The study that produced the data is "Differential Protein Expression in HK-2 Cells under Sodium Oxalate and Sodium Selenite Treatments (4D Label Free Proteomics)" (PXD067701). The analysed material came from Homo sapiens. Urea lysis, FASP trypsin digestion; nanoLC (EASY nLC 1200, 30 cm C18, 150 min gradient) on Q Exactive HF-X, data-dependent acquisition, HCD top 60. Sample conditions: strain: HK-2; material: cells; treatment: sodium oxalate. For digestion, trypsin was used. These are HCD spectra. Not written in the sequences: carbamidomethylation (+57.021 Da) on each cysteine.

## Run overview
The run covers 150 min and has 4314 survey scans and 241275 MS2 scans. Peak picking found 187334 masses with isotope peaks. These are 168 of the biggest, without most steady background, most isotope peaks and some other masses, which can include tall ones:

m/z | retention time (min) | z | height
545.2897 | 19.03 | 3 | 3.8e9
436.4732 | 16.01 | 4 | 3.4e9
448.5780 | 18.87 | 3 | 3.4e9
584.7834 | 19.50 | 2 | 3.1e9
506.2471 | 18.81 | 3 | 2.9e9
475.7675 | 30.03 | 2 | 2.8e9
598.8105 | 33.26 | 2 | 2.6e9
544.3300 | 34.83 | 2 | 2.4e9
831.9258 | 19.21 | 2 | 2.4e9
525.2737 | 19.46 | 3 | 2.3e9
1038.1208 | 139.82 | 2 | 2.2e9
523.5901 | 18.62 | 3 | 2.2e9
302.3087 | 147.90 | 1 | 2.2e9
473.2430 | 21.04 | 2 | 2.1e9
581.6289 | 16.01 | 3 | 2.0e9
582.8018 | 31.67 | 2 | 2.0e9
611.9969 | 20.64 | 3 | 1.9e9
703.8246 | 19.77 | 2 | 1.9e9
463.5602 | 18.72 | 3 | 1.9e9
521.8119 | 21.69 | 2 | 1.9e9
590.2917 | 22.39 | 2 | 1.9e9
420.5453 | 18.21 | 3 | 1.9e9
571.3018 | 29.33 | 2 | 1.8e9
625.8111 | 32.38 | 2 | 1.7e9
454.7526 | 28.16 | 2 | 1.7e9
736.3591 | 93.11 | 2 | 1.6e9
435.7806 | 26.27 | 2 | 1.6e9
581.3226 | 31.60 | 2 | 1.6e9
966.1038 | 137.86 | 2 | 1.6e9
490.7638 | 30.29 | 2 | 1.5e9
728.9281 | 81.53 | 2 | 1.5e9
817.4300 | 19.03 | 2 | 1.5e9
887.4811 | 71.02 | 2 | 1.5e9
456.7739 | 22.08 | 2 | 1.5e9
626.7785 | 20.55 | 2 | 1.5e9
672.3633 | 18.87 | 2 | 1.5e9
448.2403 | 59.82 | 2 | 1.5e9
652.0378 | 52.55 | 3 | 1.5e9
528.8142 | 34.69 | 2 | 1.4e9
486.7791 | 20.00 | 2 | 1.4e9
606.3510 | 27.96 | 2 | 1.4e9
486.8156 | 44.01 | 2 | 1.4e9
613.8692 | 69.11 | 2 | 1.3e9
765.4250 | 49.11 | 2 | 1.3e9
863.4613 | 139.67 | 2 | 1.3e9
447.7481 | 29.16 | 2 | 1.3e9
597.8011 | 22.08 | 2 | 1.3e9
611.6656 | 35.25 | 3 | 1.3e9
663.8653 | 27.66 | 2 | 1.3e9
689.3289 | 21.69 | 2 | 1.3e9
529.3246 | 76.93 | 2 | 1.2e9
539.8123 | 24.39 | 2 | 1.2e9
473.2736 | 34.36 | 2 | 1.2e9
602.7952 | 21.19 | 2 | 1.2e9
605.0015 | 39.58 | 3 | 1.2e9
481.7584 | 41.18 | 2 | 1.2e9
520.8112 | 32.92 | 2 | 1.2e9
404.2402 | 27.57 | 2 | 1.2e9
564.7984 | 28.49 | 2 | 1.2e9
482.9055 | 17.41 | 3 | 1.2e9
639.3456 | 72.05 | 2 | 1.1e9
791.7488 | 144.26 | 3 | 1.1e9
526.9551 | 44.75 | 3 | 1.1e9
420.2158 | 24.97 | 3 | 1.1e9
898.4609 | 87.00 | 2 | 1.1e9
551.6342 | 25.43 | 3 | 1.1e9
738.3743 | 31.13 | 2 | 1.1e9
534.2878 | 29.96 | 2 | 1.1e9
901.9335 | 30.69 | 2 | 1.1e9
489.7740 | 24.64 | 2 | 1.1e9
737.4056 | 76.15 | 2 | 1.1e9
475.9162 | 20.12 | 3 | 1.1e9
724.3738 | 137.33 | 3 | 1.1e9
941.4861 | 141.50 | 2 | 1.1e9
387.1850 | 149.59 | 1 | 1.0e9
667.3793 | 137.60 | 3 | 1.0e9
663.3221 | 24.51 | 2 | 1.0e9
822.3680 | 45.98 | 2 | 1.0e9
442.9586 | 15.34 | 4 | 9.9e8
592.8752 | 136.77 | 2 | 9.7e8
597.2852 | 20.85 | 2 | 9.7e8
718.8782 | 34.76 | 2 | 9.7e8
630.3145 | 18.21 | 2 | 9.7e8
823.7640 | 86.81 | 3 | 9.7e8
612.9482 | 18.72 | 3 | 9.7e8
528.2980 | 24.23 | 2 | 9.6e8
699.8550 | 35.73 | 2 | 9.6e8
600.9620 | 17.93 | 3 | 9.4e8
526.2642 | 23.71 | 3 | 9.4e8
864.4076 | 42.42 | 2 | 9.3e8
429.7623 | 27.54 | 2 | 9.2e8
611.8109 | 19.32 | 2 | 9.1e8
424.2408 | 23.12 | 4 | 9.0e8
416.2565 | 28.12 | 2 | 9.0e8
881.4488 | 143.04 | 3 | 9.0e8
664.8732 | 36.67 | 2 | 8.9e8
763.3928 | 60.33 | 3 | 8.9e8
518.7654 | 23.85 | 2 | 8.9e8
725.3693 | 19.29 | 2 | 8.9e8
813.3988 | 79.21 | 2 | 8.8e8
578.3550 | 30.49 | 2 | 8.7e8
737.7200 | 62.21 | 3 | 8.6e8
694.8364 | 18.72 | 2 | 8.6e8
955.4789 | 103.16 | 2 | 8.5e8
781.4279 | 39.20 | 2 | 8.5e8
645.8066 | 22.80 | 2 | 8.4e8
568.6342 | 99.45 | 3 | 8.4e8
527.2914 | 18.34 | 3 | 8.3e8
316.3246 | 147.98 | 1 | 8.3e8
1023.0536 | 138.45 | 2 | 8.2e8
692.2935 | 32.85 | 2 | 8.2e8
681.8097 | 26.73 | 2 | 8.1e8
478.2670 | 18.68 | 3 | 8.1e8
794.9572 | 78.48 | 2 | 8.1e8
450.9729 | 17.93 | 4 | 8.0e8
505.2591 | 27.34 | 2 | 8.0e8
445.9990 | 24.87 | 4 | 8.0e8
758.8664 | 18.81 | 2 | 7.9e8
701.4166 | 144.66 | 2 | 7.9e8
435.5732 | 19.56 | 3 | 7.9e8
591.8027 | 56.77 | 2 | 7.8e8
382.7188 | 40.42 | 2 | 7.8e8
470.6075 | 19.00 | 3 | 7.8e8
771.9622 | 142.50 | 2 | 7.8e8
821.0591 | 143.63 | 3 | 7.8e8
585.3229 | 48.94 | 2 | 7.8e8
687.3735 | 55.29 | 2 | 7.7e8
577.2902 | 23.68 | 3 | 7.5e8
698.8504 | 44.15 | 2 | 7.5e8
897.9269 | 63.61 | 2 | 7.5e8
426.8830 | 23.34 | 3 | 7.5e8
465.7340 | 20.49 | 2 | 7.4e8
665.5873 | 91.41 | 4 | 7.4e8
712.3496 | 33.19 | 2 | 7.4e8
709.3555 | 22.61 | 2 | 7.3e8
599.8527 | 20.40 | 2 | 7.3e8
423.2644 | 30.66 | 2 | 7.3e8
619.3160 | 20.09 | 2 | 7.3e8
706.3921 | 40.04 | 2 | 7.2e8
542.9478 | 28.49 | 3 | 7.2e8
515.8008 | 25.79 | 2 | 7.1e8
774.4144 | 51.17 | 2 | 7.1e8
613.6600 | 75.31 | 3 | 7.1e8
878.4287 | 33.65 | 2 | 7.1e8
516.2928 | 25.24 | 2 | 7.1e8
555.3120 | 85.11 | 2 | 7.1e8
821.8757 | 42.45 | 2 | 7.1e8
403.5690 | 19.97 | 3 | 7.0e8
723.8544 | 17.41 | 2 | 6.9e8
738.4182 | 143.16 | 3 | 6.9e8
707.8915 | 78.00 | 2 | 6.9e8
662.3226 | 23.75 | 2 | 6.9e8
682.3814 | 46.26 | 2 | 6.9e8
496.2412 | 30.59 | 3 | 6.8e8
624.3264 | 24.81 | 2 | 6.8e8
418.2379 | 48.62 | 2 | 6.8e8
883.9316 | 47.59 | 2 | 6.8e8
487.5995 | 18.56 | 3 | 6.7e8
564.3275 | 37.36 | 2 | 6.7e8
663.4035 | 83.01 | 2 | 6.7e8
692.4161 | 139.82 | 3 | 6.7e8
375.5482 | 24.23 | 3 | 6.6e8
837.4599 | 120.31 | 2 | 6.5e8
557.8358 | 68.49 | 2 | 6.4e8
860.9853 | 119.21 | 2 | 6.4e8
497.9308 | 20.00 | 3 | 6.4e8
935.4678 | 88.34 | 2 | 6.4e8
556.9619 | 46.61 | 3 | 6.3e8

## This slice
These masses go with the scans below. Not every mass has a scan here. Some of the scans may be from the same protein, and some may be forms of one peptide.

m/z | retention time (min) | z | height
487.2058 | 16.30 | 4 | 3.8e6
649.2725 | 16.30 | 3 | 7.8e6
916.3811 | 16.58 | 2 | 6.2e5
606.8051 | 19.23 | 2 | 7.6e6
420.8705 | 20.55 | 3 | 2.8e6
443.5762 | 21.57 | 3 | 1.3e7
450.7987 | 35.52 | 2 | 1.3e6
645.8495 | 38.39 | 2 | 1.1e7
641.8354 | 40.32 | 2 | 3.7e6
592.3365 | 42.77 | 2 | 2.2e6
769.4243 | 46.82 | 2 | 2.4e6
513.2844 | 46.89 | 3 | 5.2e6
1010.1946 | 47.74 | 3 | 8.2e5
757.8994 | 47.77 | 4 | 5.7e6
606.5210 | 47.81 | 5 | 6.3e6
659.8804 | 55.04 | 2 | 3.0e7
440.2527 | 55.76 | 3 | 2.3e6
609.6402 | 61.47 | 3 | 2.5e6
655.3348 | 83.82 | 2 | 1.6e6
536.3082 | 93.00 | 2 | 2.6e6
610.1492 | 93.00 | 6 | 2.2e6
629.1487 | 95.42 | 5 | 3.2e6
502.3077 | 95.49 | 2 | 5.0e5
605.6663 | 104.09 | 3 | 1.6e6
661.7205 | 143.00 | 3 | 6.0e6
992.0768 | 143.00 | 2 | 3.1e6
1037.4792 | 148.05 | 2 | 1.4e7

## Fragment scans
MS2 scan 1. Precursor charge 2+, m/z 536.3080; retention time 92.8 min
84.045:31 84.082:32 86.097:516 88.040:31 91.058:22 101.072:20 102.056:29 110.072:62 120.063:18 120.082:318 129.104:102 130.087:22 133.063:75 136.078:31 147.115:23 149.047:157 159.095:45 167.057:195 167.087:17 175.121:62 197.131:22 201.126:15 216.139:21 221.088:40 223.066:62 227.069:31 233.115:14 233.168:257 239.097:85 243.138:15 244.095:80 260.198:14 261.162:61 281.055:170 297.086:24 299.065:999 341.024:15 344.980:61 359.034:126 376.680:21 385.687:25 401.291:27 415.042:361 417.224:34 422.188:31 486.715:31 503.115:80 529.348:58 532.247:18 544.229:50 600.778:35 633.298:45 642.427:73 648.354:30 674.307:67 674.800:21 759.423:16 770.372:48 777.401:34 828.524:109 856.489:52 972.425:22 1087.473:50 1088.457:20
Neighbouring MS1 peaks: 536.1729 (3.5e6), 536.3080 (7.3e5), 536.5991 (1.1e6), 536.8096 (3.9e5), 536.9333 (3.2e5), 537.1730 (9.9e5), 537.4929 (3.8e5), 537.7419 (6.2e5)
Best candidate: DQWLQLLR
Posterior probability: 65%
Protein: Multifunctional procollagen lysine hydroxylase and glycosyltransferase LH3 (PLOD3, O60568), if the peptide is right
Fragment ions: 84.045 is imm. Q-NH3 | 86.097 is imm. L/I | 88.040 is a1 | 101.072 is imm. Q | 159.095 is imm. W | 175.121 is y1 | 227.069 is b2-NH3 | 244.095 is b2 | 401.291 is y3 | 529.348 is y4 | 642.427 is y5 | 828.524 is y6

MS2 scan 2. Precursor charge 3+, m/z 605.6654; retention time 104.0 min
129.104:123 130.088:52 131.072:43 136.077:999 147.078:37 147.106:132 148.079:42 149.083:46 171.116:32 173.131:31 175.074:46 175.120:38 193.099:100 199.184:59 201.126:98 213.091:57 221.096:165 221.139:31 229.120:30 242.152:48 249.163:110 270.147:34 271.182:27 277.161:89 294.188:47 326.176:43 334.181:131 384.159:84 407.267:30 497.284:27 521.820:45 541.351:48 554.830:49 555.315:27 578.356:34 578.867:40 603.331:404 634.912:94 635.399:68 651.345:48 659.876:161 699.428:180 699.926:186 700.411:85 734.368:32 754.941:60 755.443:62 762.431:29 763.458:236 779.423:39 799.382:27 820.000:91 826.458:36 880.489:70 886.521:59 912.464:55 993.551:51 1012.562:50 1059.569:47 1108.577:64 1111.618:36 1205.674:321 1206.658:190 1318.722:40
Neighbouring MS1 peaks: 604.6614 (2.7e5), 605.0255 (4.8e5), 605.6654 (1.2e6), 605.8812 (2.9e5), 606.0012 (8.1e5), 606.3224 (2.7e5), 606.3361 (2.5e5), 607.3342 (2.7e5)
Best candidate: YGYILPDITKDELFK
Posterior probability: 99%
Protein: Large ribosomal subunit protein uL15m (MRPL15, Q9P015)
Fragment ions: 129.104 is y1-H2O | 130.088 is y1-NH3 | 136.077 is imm. Y | 193.099 is a2 | 201.126 is int(DI-CO) | 213.091 is int(PD) | 221.096 is b2 | 229.120 is int(DI) | 277.161 is y2-NH3 | 294.188 is y2 | 326.176 is y5++ | 334.181 is int(GYI) | 384.159 is b3 | 407.267 is y3 | 497.284 is y8++ | 555.315 is int(PDITK) | 603.331 is y10++ | 651.345 is y5 | 659.876 is y11++ | 779.423 is y6 | 826.458 is y14++ | 880.489 is y7 | 993.551 is y8 | 1108.577 is y9 | 1205.674 is y10 | 1318.722 is y11

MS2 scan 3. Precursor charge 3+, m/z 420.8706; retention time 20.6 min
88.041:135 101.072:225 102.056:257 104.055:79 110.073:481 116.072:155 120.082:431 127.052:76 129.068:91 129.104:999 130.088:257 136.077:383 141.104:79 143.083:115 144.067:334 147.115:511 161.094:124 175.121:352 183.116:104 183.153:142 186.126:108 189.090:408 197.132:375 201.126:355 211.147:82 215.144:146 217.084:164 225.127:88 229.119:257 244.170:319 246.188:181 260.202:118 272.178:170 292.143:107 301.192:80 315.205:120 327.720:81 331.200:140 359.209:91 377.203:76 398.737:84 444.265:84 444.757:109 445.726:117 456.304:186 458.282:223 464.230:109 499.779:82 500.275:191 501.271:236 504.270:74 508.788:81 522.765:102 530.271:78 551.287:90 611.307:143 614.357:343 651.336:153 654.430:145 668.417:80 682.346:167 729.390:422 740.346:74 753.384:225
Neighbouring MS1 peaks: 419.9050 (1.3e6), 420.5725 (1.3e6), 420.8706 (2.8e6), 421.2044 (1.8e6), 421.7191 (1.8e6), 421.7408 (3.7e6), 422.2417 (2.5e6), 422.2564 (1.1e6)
Best candidate: DTPGHAAFSAMR
Posterior probability: 98%
Protein: Translation initiation factor IF-2, mitochondrial (MTIF2, P46199)
Fragment ions: 88.041 is a1 | 104.055 is imm. M | 110.073 is imm. H | 120.082 is imm. F | 175.121 is y1 | 189.090 is a2 | 217.084 is b2 | 292.143 is int(PGH) | 377.203 is y3 | 445.726 is y8++ | 522.765 is y10++ | 611.307 is y5 | 682.346 is y6 | 753.384 is y7

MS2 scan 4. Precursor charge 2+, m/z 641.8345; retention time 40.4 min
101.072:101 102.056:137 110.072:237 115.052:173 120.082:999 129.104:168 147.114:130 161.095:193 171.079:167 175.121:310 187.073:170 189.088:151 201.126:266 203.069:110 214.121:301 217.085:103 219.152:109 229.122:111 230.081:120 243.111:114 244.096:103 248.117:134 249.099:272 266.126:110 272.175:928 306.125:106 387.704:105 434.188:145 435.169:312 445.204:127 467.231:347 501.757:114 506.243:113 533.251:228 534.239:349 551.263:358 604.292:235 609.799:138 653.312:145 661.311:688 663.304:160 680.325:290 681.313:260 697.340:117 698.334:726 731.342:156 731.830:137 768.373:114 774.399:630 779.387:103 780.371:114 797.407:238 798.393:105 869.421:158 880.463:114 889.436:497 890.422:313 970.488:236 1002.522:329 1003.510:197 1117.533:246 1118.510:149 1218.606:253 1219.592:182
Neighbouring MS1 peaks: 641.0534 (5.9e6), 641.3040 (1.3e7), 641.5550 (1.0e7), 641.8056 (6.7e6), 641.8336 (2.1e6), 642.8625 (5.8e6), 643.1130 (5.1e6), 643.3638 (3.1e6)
Best candidate: GGVVTTAFYDPR
Posterior probability: 99%
Protein: Large ribosomal subunit protein uL15m (MRPL15, Q9P015)
Fragment ions: 115.052 is b2 | 120.082 is imm. F | 175.121 is y1 | 214.121 is b3 | 272.175 is y2 | 697.340 is y5 | 768.373 is y6 | 869.421 is y7 | 970.488 is y8

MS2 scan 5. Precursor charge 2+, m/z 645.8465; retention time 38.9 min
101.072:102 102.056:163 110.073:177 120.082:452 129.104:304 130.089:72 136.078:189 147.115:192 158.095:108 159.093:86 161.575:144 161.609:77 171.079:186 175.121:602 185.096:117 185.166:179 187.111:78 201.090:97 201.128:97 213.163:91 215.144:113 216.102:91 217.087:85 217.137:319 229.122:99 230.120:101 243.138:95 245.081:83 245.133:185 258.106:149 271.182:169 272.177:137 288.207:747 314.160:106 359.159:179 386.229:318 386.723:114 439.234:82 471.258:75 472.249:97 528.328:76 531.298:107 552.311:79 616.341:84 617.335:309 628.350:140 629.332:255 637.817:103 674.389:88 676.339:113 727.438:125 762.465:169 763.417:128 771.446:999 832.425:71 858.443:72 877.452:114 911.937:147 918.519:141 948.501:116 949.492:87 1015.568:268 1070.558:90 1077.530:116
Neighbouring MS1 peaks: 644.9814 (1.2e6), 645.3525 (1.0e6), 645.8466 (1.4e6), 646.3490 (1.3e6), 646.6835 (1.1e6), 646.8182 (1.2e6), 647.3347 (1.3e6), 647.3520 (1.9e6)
Best candidate: STSPFPTSTPLR
Posterior probability: 99%
Protein: Chromatin assembly factor 1 subunit A (CHAF1A, Q13111)
Fragment ions: 120.082 is imm. F | 158.095 is y1-NH3 | 171.079 is b2-H2O | 175.121 is y1 | 271.182 is y2-NH3 | 288.207 is y2 | 386.229 is y7++ | 674.389 is y6 | 771.446 is y7 | 918.519 is y8 | 1015.568 is y9

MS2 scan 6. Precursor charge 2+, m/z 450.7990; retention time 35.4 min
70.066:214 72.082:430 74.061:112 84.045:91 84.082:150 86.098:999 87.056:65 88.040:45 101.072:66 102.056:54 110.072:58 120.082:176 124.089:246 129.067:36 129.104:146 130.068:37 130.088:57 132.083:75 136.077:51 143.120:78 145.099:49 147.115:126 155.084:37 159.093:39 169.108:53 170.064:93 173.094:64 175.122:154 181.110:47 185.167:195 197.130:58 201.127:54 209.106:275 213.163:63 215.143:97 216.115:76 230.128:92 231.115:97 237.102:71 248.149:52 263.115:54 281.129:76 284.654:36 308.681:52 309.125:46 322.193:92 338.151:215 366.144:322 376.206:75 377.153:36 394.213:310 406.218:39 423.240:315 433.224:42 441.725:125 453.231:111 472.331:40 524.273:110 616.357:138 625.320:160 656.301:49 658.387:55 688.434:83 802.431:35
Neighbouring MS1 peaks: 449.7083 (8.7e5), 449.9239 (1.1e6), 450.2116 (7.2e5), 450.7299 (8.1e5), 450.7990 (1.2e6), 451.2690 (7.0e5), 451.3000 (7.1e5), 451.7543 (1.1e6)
Best candidate: no confident match

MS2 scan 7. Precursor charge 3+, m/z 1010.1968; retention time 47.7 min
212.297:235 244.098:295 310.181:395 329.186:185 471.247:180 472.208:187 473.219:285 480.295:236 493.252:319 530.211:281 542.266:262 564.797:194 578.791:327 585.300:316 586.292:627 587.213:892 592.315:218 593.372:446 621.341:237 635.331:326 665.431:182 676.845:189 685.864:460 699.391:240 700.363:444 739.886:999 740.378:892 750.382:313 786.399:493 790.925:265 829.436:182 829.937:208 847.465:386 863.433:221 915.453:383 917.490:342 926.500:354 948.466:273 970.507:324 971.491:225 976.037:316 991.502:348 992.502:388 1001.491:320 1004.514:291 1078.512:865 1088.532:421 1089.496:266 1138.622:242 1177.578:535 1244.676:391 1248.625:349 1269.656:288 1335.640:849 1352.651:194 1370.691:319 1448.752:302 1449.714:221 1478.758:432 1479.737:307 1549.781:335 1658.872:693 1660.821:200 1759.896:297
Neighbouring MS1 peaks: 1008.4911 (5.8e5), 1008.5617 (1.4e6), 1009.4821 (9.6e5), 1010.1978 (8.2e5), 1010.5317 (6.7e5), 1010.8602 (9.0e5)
Best candidate: GADINAPDKHHITPLLSAVYEGHVSCVK
Posterior probability: 90%
Protein: Myotrophin (MTPN, P58546)
Fragment ions: 244.098 is b3 | 493.252 is y4 | 542.266 is b6 | 578.791 is b11++ | 592.315 is y5 | 635.331 is b12++ | 676.845 is b13-H2O++ | 685.864 is b13++ | 786.399 is y7 | 790.925 is b15++ | 829.937 is y15++ | 847.465 is b16++ | 915.453 is y8 | 917.490 is b18-H2O++ | 926.500 is b18++ | 976.037 is b19++ | 1001.491 is b10-H2O | 1004.514 is precursor-NH3+++ | 1078.512 is y9 | 1177.578 is y10 | 1248.625 is y11 | 1269.656 is b12 | 1335.640 is y12 | 1352.651 is b13-H2O | 1370.691 is b13 | 1448.752 is y13 | 1449.714 is b14-H2O | 1658.872 is y15 | 1759.896 is y16

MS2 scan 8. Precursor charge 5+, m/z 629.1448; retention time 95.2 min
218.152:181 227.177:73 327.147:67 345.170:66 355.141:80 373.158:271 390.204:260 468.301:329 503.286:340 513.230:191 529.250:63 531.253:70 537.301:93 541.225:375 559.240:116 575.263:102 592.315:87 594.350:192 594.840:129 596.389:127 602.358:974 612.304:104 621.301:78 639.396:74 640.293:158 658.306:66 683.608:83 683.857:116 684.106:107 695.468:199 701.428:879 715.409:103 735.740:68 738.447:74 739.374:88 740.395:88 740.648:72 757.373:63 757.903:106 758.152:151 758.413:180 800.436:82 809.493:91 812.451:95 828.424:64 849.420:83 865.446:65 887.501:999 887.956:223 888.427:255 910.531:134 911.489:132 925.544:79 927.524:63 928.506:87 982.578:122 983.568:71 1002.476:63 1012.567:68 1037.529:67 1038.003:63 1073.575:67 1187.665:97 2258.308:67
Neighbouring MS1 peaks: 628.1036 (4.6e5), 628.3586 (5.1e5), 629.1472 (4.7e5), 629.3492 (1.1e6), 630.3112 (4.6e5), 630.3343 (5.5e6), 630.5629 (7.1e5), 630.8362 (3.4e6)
Best candidate: not identified

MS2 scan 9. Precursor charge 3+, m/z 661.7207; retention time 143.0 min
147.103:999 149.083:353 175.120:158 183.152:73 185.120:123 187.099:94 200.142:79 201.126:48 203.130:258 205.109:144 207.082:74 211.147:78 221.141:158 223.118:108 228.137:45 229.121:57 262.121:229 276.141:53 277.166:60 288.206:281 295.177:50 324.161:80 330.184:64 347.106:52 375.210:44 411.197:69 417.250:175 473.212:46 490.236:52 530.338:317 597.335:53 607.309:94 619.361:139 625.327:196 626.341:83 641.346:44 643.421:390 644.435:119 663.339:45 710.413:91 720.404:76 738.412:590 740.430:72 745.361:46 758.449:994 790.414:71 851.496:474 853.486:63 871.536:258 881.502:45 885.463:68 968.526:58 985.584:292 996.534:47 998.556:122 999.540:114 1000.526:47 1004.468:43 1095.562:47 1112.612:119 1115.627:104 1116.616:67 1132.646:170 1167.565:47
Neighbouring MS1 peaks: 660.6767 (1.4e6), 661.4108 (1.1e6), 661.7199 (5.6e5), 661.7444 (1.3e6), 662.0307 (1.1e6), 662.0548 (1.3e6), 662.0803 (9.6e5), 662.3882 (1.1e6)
Best candidate: IPPESTLIFNIDLLEIR
Posterior probability: 99%
Protein: Peptidyl-prolyl cis-trans isomerase FKBP14 (FKBP14, Q9NWM8)
Fragment ions: 175.120 is y1 | 183.152 is a2 | 200.142 is int(NI-CO) | 201.126 is int(ID-CO) | 211.147 is b2 | 228.137 is int(NI) | 229.121 is int(ID) | 262.121 is int(FN) | 288.206 is y2 | 324.161 is int(PPE) | 375.210 is int(IFN) | 417.250 is y3 | 490.236 is int(FNID) | 530.338 is y4 | 597.335 is a6 | 607.309 is b6-H2O | 625.327 is b6 | 643.421 is y5 | 710.413 is a7 | 720.404 is b7-H2O | 738.412 is b7 | 758.449 is y6 | 851.496 is b8 | 871.536 is y7 | 985.584 is y8 | 1112.612 is b10 | 1115.627 is y9-NH3 | 1132.646 is y9

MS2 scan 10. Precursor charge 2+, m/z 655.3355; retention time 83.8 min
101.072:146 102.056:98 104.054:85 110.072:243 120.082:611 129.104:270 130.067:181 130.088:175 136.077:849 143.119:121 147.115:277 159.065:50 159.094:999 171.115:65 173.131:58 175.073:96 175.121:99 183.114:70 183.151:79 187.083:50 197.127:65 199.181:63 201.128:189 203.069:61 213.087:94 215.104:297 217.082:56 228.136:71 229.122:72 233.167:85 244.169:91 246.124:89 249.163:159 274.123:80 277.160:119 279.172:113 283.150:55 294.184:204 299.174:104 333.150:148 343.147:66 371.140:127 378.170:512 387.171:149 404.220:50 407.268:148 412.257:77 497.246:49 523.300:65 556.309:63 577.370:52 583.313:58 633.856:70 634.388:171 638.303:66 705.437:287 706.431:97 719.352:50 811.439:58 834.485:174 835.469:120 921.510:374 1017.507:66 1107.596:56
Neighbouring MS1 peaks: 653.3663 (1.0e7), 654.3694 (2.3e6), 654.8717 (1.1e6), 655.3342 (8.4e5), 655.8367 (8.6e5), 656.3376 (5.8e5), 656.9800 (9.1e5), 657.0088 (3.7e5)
Best candidate: DSWSEAGGILFK
Posterior probability: 99%
Protein: Chromatin assembly factor 1 subunit A (CHAF1A, Q13111)
Fragment ions: 102.056 is imm. E | 120.082 is imm. F | 129.104 is y1-H2O | 130.088 is y1-NH3 | 147.115 is y1 | 159.094 is imm. W | 175.073 is a2 | 203.069 is b2 | 228.136 is int(GGI) | 277.160 is y2-NH3 | 294.184 is y2 | 299.174 is int(AGGI) | 371.140 is b3-H2O | 407.268 is y3 | 577.370 is y5 | 634.388 is y6 | 705.437 is y7 | 834.485 is y8 | 921.510 is y9 | 1107.596 is y10

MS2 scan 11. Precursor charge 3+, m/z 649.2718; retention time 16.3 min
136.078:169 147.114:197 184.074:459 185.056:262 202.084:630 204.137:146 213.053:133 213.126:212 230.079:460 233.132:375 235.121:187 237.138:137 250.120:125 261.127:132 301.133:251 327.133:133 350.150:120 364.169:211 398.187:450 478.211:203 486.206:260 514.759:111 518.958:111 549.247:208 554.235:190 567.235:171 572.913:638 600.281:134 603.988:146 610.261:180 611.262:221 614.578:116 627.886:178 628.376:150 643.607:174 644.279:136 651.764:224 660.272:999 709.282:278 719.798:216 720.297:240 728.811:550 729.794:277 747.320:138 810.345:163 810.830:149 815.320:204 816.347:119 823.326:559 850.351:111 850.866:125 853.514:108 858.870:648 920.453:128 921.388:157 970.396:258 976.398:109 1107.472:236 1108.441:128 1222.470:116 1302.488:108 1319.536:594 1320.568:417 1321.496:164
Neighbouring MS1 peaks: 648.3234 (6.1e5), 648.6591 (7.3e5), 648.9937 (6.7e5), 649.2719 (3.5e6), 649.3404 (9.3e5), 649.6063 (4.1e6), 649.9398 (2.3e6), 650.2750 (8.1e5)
Best candidate: NDPYHPDHFNCANCGK
Posterior probability: 99%
Protein: LIM and senescent cell antigen-like-containing domain protein 1 (LIMS1, P48059)
Fragment ions: 136.078 is imm. Y | 147.114 is y1 | 202.084 is a2 | 204.137 is y2 | 213.053 is b2-NH3 | 230.079 is b2 | 233.132 is int(PY-CO) | 235.121 is int(HP) | 261.127 is int(PY) | 301.133 is int(YH) | 327.133 is b3 | 350.150 is int(HPD) | 364.169 is y3 | 398.187 is int(PYH) | 478.211 is y4 | 549.247 is y5 | 554.235 is y9++ | 572.913 is y14+++ | 610.261 is b10-H2O++ | 611.262 is int(PDHFN) | 651.764 is y11-NH3++ | 660.272 is y11++ | 709.282 is y6 | 719.798 is y12-H2O++ | 720.297 is y12-NH3++ | 728.811 is y12++ | 823.326 is y7 | 850.351 is y14-NH3++ | 858.870 is y14++ | 970.396 is y8 | 976.398 is b8 | 1222.470 is y10 | 1319.536 is y11

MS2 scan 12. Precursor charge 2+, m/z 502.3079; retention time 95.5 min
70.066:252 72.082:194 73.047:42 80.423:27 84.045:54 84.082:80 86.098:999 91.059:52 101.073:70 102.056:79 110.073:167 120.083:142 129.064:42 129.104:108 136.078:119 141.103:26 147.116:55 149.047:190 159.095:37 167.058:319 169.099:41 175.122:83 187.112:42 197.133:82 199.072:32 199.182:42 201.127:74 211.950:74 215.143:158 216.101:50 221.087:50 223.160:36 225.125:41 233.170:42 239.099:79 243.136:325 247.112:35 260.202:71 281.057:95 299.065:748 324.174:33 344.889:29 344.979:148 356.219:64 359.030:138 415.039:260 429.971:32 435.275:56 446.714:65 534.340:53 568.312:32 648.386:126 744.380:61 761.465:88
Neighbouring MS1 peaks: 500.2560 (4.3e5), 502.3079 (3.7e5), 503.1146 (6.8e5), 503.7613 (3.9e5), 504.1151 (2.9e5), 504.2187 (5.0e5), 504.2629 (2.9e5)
Best candidate: ELLNVLFR
Posterior probability: 98%
Protein: Myb-binding protein 1A (MYBBP1A, Q9BQG0)
Fragment ions: 72.082 is imm. V | 84.045 is imm. E-H2O | 86.098 is imm. L/I | 102.056 is a1 | 120.083 is imm. F | 175.122 is y1 | 215.143 is a2 | 225.125 is b2-H2O | 243.136 is b2 | 356.219 is b3 | 435.275 is y3 | 534.340 is y4 | 648.386 is y5 | 761.465 is y6

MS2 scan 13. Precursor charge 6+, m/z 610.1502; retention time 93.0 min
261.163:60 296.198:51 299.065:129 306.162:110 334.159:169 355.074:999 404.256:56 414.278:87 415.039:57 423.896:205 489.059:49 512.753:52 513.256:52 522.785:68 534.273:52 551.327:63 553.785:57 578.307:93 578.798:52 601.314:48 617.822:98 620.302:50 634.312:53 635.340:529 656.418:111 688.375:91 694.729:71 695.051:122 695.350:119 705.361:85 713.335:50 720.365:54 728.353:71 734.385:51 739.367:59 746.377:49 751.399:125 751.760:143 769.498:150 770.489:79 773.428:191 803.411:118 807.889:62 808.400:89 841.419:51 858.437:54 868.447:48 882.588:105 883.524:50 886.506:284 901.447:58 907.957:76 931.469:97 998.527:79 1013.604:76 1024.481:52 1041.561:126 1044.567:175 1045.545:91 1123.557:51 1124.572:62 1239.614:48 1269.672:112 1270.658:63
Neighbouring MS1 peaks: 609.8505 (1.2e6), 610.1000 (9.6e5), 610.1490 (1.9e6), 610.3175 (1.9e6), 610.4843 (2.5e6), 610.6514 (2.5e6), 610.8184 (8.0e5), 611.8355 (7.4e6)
Best candidate: VTLFLHNNEVFHEPHIADSWPQLQDHFSAVK
Posterior probability: 90%
Protein: Multifunctional procollagen lysine hydroxylase and glycosyltransferase LH3 (PLOD3, O60568)
Fragment ions: 296.198 is b3-H2O | 404.256 is y4 | 423.896 is y11+++ | 522.785 is y9++ | 534.273 is int(PHIAD) | 551.327 is y5 | 578.307 is y10-NH3++ | 635.340 is y11++ | 688.375 is y6 | 705.361 is b18+++ | 734.385 is b19+++ | 803.411 is y7 | 907.957 is b15++ | 931.469 is y8 | 1044.567 is y9 | 1269.672 is y11

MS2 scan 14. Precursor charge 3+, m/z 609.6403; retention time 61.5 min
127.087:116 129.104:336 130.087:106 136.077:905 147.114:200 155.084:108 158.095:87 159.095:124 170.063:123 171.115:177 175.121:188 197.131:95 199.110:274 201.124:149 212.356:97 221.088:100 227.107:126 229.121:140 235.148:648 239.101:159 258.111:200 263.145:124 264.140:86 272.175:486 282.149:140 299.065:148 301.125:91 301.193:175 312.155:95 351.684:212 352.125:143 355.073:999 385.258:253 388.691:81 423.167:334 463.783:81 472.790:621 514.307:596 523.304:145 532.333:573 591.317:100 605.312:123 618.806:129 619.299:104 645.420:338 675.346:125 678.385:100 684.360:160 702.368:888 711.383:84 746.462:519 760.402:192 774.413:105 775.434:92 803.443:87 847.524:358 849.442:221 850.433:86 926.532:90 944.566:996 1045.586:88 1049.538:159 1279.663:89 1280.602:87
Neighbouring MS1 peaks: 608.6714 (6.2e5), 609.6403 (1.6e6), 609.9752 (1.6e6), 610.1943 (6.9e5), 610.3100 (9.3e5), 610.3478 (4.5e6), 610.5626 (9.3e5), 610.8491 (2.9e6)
Best candidate: YVGPMTESLFPGYHTK
Posterior probability: 90%
Protein: Multifunctional procollagen lysine hydroxylase and glycosyltransferase LH3 (PLOD3, O60568)
Fragment ions: 129.104 is y1-H2O | 130.087 is y1-NH3 | 136.077 is imm. Y | 147.114 is y1 | 235.148 is a2 | 263.145 is b2 | 351.684 is y6++ | 605.312 is y5 | 684.360 is y6-H2O | 702.368 is y6 | 849.442 is y7 | 1049.538 is y9 | 1279.663 is y11

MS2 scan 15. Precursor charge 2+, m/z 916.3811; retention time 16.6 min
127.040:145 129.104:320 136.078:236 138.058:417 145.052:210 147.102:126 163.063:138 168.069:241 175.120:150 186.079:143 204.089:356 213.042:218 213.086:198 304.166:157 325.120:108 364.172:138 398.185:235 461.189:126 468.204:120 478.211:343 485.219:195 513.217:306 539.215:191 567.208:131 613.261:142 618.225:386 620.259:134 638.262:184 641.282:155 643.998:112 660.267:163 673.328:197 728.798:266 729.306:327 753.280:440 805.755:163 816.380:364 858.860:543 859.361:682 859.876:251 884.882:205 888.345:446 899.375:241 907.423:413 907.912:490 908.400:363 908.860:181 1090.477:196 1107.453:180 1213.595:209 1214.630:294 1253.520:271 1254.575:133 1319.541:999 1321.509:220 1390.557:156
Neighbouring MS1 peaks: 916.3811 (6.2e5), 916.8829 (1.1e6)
Relative to scan 11, this peptide measures about 114.05 Da lighter. Recurring here: scan 11's y3, y4, y11, y11++, y12++ and y14++. Moved by the same mass: that scan's b3 to 213.086 (b2 here).
Best candidate: DPYHPDHFNCANCGK
Posterior probability: 99%
Protein: LIM and senescent cell antigen-like-containing domain protein 1 (LIMS1, P48059)
Fragment ions: 129.104 is y1-H2O | 136.078 is imm. Y | 213.086 is b2 | 364.172 is y3 | 398.185 is int(PYH) | 461.189 is y4-NH3 | 478.211 is y4 | 485.219 is a4 | 513.217 is b4 | 660.267 is y11++ | 728.798 is y12++ | 729.306 is y12++ isotope | 858.860 is y14++ | 859.361 is y14++ isotope | 1107.453 is y9 | 1319.541 is y11

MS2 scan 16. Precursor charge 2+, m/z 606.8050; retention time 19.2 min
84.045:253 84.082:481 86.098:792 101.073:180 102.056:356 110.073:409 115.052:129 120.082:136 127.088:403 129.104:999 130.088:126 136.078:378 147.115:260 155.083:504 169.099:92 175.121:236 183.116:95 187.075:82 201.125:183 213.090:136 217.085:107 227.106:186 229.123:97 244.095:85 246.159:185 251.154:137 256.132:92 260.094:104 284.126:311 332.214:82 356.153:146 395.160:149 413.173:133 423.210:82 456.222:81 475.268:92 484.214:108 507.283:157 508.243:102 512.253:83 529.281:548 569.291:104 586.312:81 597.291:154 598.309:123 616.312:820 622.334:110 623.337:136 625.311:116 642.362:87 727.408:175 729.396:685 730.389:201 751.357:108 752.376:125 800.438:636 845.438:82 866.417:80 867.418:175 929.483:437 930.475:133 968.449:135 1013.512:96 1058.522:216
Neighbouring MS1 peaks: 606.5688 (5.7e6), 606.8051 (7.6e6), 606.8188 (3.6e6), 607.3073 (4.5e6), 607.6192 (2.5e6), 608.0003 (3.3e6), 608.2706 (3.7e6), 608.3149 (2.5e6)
Best candidate: GPEEALSPGEAR
Posterior probability: 99%
Protein: Multifunctional procollagen lysine hydroxylase and glycosyltransferase LH3 (PLOD3, O60568)
Fragment ions: 84.045 is imm. E-H2O | 86.098 is imm. L/I | 102.056 is imm. E | 127.088 is a2 | 155.083 is b2 | 175.121 is y1 | 183.116 is int(LS-H2O) | 187.075 is int(GE) | 201.125 is int(LS) | 227.106 is int(PE) | 246.159 is y2 | 256.132 is a3 | 284.126 is b3 | 356.153 is int(PEE) | 395.160 is b4-H2O | 413.173 is b4 | 484.214 is b5 | 512.253 is y5-NH3 | 529.281 is y5 | 569.291 is y11-H2O++ | 597.291 is b6 | 598.309 is y6-H2O | 616.312 is y6 | 729.396 is y7 | 800.438 is y8 | 929.483 is y9 | 1058.522 is y10

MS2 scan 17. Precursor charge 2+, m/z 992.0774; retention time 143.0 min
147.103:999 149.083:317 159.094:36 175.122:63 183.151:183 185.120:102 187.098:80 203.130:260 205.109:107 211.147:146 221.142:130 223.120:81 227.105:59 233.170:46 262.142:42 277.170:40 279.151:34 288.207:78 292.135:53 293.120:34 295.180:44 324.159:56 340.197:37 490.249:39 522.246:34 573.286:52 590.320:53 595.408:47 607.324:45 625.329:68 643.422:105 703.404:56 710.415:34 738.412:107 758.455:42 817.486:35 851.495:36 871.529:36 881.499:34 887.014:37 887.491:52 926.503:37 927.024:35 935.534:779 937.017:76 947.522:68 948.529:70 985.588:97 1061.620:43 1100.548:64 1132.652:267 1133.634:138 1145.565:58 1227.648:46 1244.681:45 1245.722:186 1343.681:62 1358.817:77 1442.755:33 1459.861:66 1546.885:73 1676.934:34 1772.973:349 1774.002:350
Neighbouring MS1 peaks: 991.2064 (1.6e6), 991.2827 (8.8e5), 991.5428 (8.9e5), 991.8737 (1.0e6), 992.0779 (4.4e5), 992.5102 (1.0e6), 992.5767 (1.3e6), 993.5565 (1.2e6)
Same neutral mass as scan 9, in a different charge state and at about the same time. The peaks in common include scan 9's b8, y1, y2, y5, y6, y7, y8 and y9.
Best candidate: IPPESTLIFNIDLLEIR
Posterior probability: 99%
Protein: Peptidyl-prolyl cis-trans isomerase FKBP14 (FKBP14, Q9NWM8)
Fragment ions: 175.122 is y1 | 183.151 is a2 | 211.147 is b2 | 288.207 is y2 | 324.159 is int(PPE) | 607.324 is b6-H2O | 625.329 is b6 | 643.422 is y5 | 710.415 is a7 | 738.412 is b7 | 758.455 is y6 | 851.495 is b8 | 871.529 is y7 | 887.014 is y15++ | 927.024 is y16-NH3++ | 935.534 is y16++ | 985.588 is y8 | 1132.652 is y9 | 1245.722 is y10 | 1358.817 is y11 | 1459.861 is y12 | 1546.885 is y13 | 1772.973 is y15

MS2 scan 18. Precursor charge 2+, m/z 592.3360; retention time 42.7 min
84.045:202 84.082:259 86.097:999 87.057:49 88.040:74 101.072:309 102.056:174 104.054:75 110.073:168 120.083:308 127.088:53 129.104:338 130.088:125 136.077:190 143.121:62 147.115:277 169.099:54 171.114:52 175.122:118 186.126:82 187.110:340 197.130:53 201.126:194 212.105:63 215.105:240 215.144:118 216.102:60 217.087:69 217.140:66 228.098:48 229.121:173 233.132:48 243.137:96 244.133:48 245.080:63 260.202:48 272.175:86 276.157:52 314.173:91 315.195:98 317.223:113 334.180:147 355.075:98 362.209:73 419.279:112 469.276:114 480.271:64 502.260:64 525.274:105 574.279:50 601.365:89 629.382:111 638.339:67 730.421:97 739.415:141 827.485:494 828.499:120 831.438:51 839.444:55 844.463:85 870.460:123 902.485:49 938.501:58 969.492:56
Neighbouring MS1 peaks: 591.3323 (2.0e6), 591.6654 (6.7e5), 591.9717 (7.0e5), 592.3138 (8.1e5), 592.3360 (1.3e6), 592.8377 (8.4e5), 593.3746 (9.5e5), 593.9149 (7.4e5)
Best candidate: VEQPTPFLPR
Posterior probability: 99%
Protein: Multifunctional procollagen lysine hydroxylase and glycosyltransferase LH3 (PLOD3, O60568)
Fragment ions: 84.045 is imm. E-H2O | 86.097 is imm. L/I | 101.072 is imm. Q | 102.056 is imm. E | 120.083 is imm. F | 175.122 is y1 | 201.126 is a2 | 229.121 is b2 | 272.175 is y2 | 315.195 is y5++ | 469.276 is y8-H2O++ | 629.382 is y5 | 730.421 is y6 | 827.485 is y7 | 938.501 is y8-NH3

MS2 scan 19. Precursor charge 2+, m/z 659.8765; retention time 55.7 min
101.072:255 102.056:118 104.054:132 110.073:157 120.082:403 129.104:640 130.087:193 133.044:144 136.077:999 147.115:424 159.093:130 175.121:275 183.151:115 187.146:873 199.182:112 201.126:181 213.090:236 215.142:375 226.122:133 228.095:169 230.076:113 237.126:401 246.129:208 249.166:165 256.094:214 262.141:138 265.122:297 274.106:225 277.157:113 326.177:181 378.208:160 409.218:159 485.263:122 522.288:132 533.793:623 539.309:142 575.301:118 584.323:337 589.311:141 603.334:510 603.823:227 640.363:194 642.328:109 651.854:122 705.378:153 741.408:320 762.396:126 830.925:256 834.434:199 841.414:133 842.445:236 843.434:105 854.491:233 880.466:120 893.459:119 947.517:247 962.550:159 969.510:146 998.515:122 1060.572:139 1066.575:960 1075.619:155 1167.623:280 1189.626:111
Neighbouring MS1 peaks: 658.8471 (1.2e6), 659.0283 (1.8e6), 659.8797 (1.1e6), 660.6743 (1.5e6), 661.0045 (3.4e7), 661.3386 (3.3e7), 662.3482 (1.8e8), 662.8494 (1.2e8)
Best candidate: LPDITKDELFK
Posterior probability: 30%
Protein: Large ribosomal subunit protein uL15m (MRPL15, Q9P015), if the peptide is right
Fragment ions: 102.056 is imm. E | 120.082 is imm. F | 129.104 is y1-H2O | 130.087 is y1-NH3 | 147.115 is y1 | 183.151 is a2 | 277.157 is y2-NH3 | 326.177 is b3 | 522.288 is b5-H2O | 603.334 is y10++ | 762.396 is y6-NH3 | 880.466 is y7

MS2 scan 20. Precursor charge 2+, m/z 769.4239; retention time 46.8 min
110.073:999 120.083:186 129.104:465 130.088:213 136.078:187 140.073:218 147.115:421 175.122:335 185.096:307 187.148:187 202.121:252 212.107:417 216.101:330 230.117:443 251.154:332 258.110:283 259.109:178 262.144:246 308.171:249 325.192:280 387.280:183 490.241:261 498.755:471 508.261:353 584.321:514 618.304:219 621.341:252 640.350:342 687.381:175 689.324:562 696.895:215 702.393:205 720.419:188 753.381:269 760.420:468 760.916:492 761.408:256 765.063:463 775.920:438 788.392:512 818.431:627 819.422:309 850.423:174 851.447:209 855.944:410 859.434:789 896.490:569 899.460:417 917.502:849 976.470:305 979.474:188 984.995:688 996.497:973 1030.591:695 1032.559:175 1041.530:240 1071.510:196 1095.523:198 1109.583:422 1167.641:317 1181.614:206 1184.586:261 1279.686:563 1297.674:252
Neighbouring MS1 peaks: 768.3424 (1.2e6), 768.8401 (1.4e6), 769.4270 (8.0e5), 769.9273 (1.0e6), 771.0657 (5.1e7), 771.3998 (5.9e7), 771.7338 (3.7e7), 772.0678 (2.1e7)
Best candidate: EQLHLVMQGDVIR
Posterior probability: 99%
Protein: Myb-binding protein 1A (MYBBP1A, Q9BQG0)
Fragment ions: 110.073 is imm. H | 175.122 is y1 | 230.117 is a2 | 258.110 is b2 | 387.280 is y3 | 490.241 is b4-H2O | 508.261 is b4 | 584.321 is y10++ | 621.341 is b5 | 687.381 is y6 | 702.393 is b6-H2O | 720.419 is b6 | 760.420 is precursor-H2O++ | 760.916 is precursor-NH3++ | 818.431 is y7 | 851.447 is b7 | 899.460 is y8-H2O | 917.502 is y8 | 1030.591 is y9 | 1167.641 is y10

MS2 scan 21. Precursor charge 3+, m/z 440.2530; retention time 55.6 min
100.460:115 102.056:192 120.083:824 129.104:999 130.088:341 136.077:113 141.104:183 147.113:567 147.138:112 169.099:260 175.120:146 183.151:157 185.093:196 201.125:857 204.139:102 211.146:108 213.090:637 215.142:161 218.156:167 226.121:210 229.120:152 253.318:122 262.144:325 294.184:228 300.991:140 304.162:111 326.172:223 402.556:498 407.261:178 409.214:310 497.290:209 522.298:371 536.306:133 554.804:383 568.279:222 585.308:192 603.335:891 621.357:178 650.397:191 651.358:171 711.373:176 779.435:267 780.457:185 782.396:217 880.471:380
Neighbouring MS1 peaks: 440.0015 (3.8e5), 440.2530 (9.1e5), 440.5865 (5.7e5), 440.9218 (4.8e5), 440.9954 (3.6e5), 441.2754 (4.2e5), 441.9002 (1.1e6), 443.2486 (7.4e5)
Against scan 2, the neutral mass is about 496.24 Da lighter. The peaks in common include scan 2's y2, y3, y6, y7, y8++ and y10++.
Best candidate: LPDITKDELFK
Posterior probability: 99%
Protein: Large ribosomal subunit protein uL15m (MRPL15, Q9P015)
Fragment ions: 102.056 is imm. E | 120.083 is imm. F | 129.104 is y1-H2O | 130.088 is y1-NH3 | 147.113 is y1 | 183.151 is a2 | 185.093 is int(PD-CO) | 201.125 is int(DI-CO) | 204.139 is y3++ | 211.146 is b2 | 213.090 is int(PD) | 215.142 is int(IT) | 229.120 is int(DI) | 294.184 is y2 | 326.172 is b3 | 402.556 is y10+++ | 407.261 is y3 | 497.290 is y8++ | 522.298 is b5-H2O | 536.306 is y4 | 554.804 is y9++ | 603.335 is y10++ | 650.397 is b6-H2O | 651.358 is b6-NH3 | 779.435 is y6 | 880.471 is y7

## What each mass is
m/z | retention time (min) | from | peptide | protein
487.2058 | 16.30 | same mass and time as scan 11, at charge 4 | NDPYHPDHFNCANCGK | LIMS1
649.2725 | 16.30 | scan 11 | NDPYHPDHFNCANCGK | LIMS1
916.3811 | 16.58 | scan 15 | DPYHPDHFNCANCGK | LIMS1
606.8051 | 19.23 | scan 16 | GPEEALSPGEAR | PLOD3
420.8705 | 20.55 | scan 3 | DTPGHAAFSAMR | MTIF2
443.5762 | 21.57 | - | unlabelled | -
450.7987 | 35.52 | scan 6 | unlabelled | -
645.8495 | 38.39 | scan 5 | STSPFPTSTPLR | CHAF1A
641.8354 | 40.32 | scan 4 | GGVVTTAFYDPR | MRPL15
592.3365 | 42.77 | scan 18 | VEQPTPFLPR | PLOD3
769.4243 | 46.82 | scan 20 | EQLHLVMQGDVIR | MYBBP1A
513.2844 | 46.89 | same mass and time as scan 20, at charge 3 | EQLHLVMQGDVIR | MYBBP1A
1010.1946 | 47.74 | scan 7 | GADINAPDKHHITPLLSAVYEGHVSCVK | MTPN
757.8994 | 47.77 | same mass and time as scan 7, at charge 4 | GADINAPDKHHITPLLSAVYEGHVSCVK | MTPN
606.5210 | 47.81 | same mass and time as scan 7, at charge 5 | GADINAPDKHHITPLLSAVYEGHVSCVK | MTPN
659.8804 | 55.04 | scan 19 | LPDITKDELFK (only a guess) | MRPL15, if the peptide is right
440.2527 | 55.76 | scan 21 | LPDITKDELFK | MRPL15
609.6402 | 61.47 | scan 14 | YVGPMTESLFPGYHTK | PLOD3
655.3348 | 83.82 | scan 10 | DSWSEAGGILFK | CHAF1A
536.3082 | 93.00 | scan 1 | DQWLQLLR (uncertain) | PLOD3, if the peptide is right
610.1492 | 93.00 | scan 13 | VTLFLHNNEVFHEPHIADSWPQLQDHFSAVK | PLOD3
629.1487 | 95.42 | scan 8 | unlabelled | -
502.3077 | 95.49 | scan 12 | ELLNVLFR | MYBBP1A
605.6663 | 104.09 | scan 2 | YGYILPDITKDELFK | MRPL15
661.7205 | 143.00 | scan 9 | IPPESTLIFNIDLLEIR | FKBP14
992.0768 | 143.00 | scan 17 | IPPESTLIFNIDLLEIR | FKBP14
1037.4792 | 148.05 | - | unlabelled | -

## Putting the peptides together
- Scans 2, 4 and 21: 3 peptides of Large ribosomal subunit protein uL15m (MRPL15, Q9P015). These scans cover residues 171-182 and 240-254 of its 296 residues. Scan 19 may belong here too.
- Scans 5 and 10: 2 peptides of Chromatin assembly factor 1 subunit A (CHAF1A, Q13111). These scans cover residues 223-234 and 308-319 of its 956 residues.
- Scans 11 and 15: 2 peptides of LIM and senescent cell antigen-like-containing domain protein 1 (LIMS1, P48059). These scans cover residues 151-166 of its 325 residues.
- Scans 12 and 20: 2 peptides of Myb-binding protein 1A (MYBBP1A, Q9BQG0). These scans cover residues 319-331 and 1087-1094 of its 1328 residues.
- Scans 13, 14, 16 and 18: 4 peptides of Multifunctional procollagen lysine hydroxylase and glycosyltransferase LH3 (PLOD3, O60568). These scans cover residues 304-313, 328-358, 361-372 and 630-645 of its 738 residues. Scan 1 may belong here too.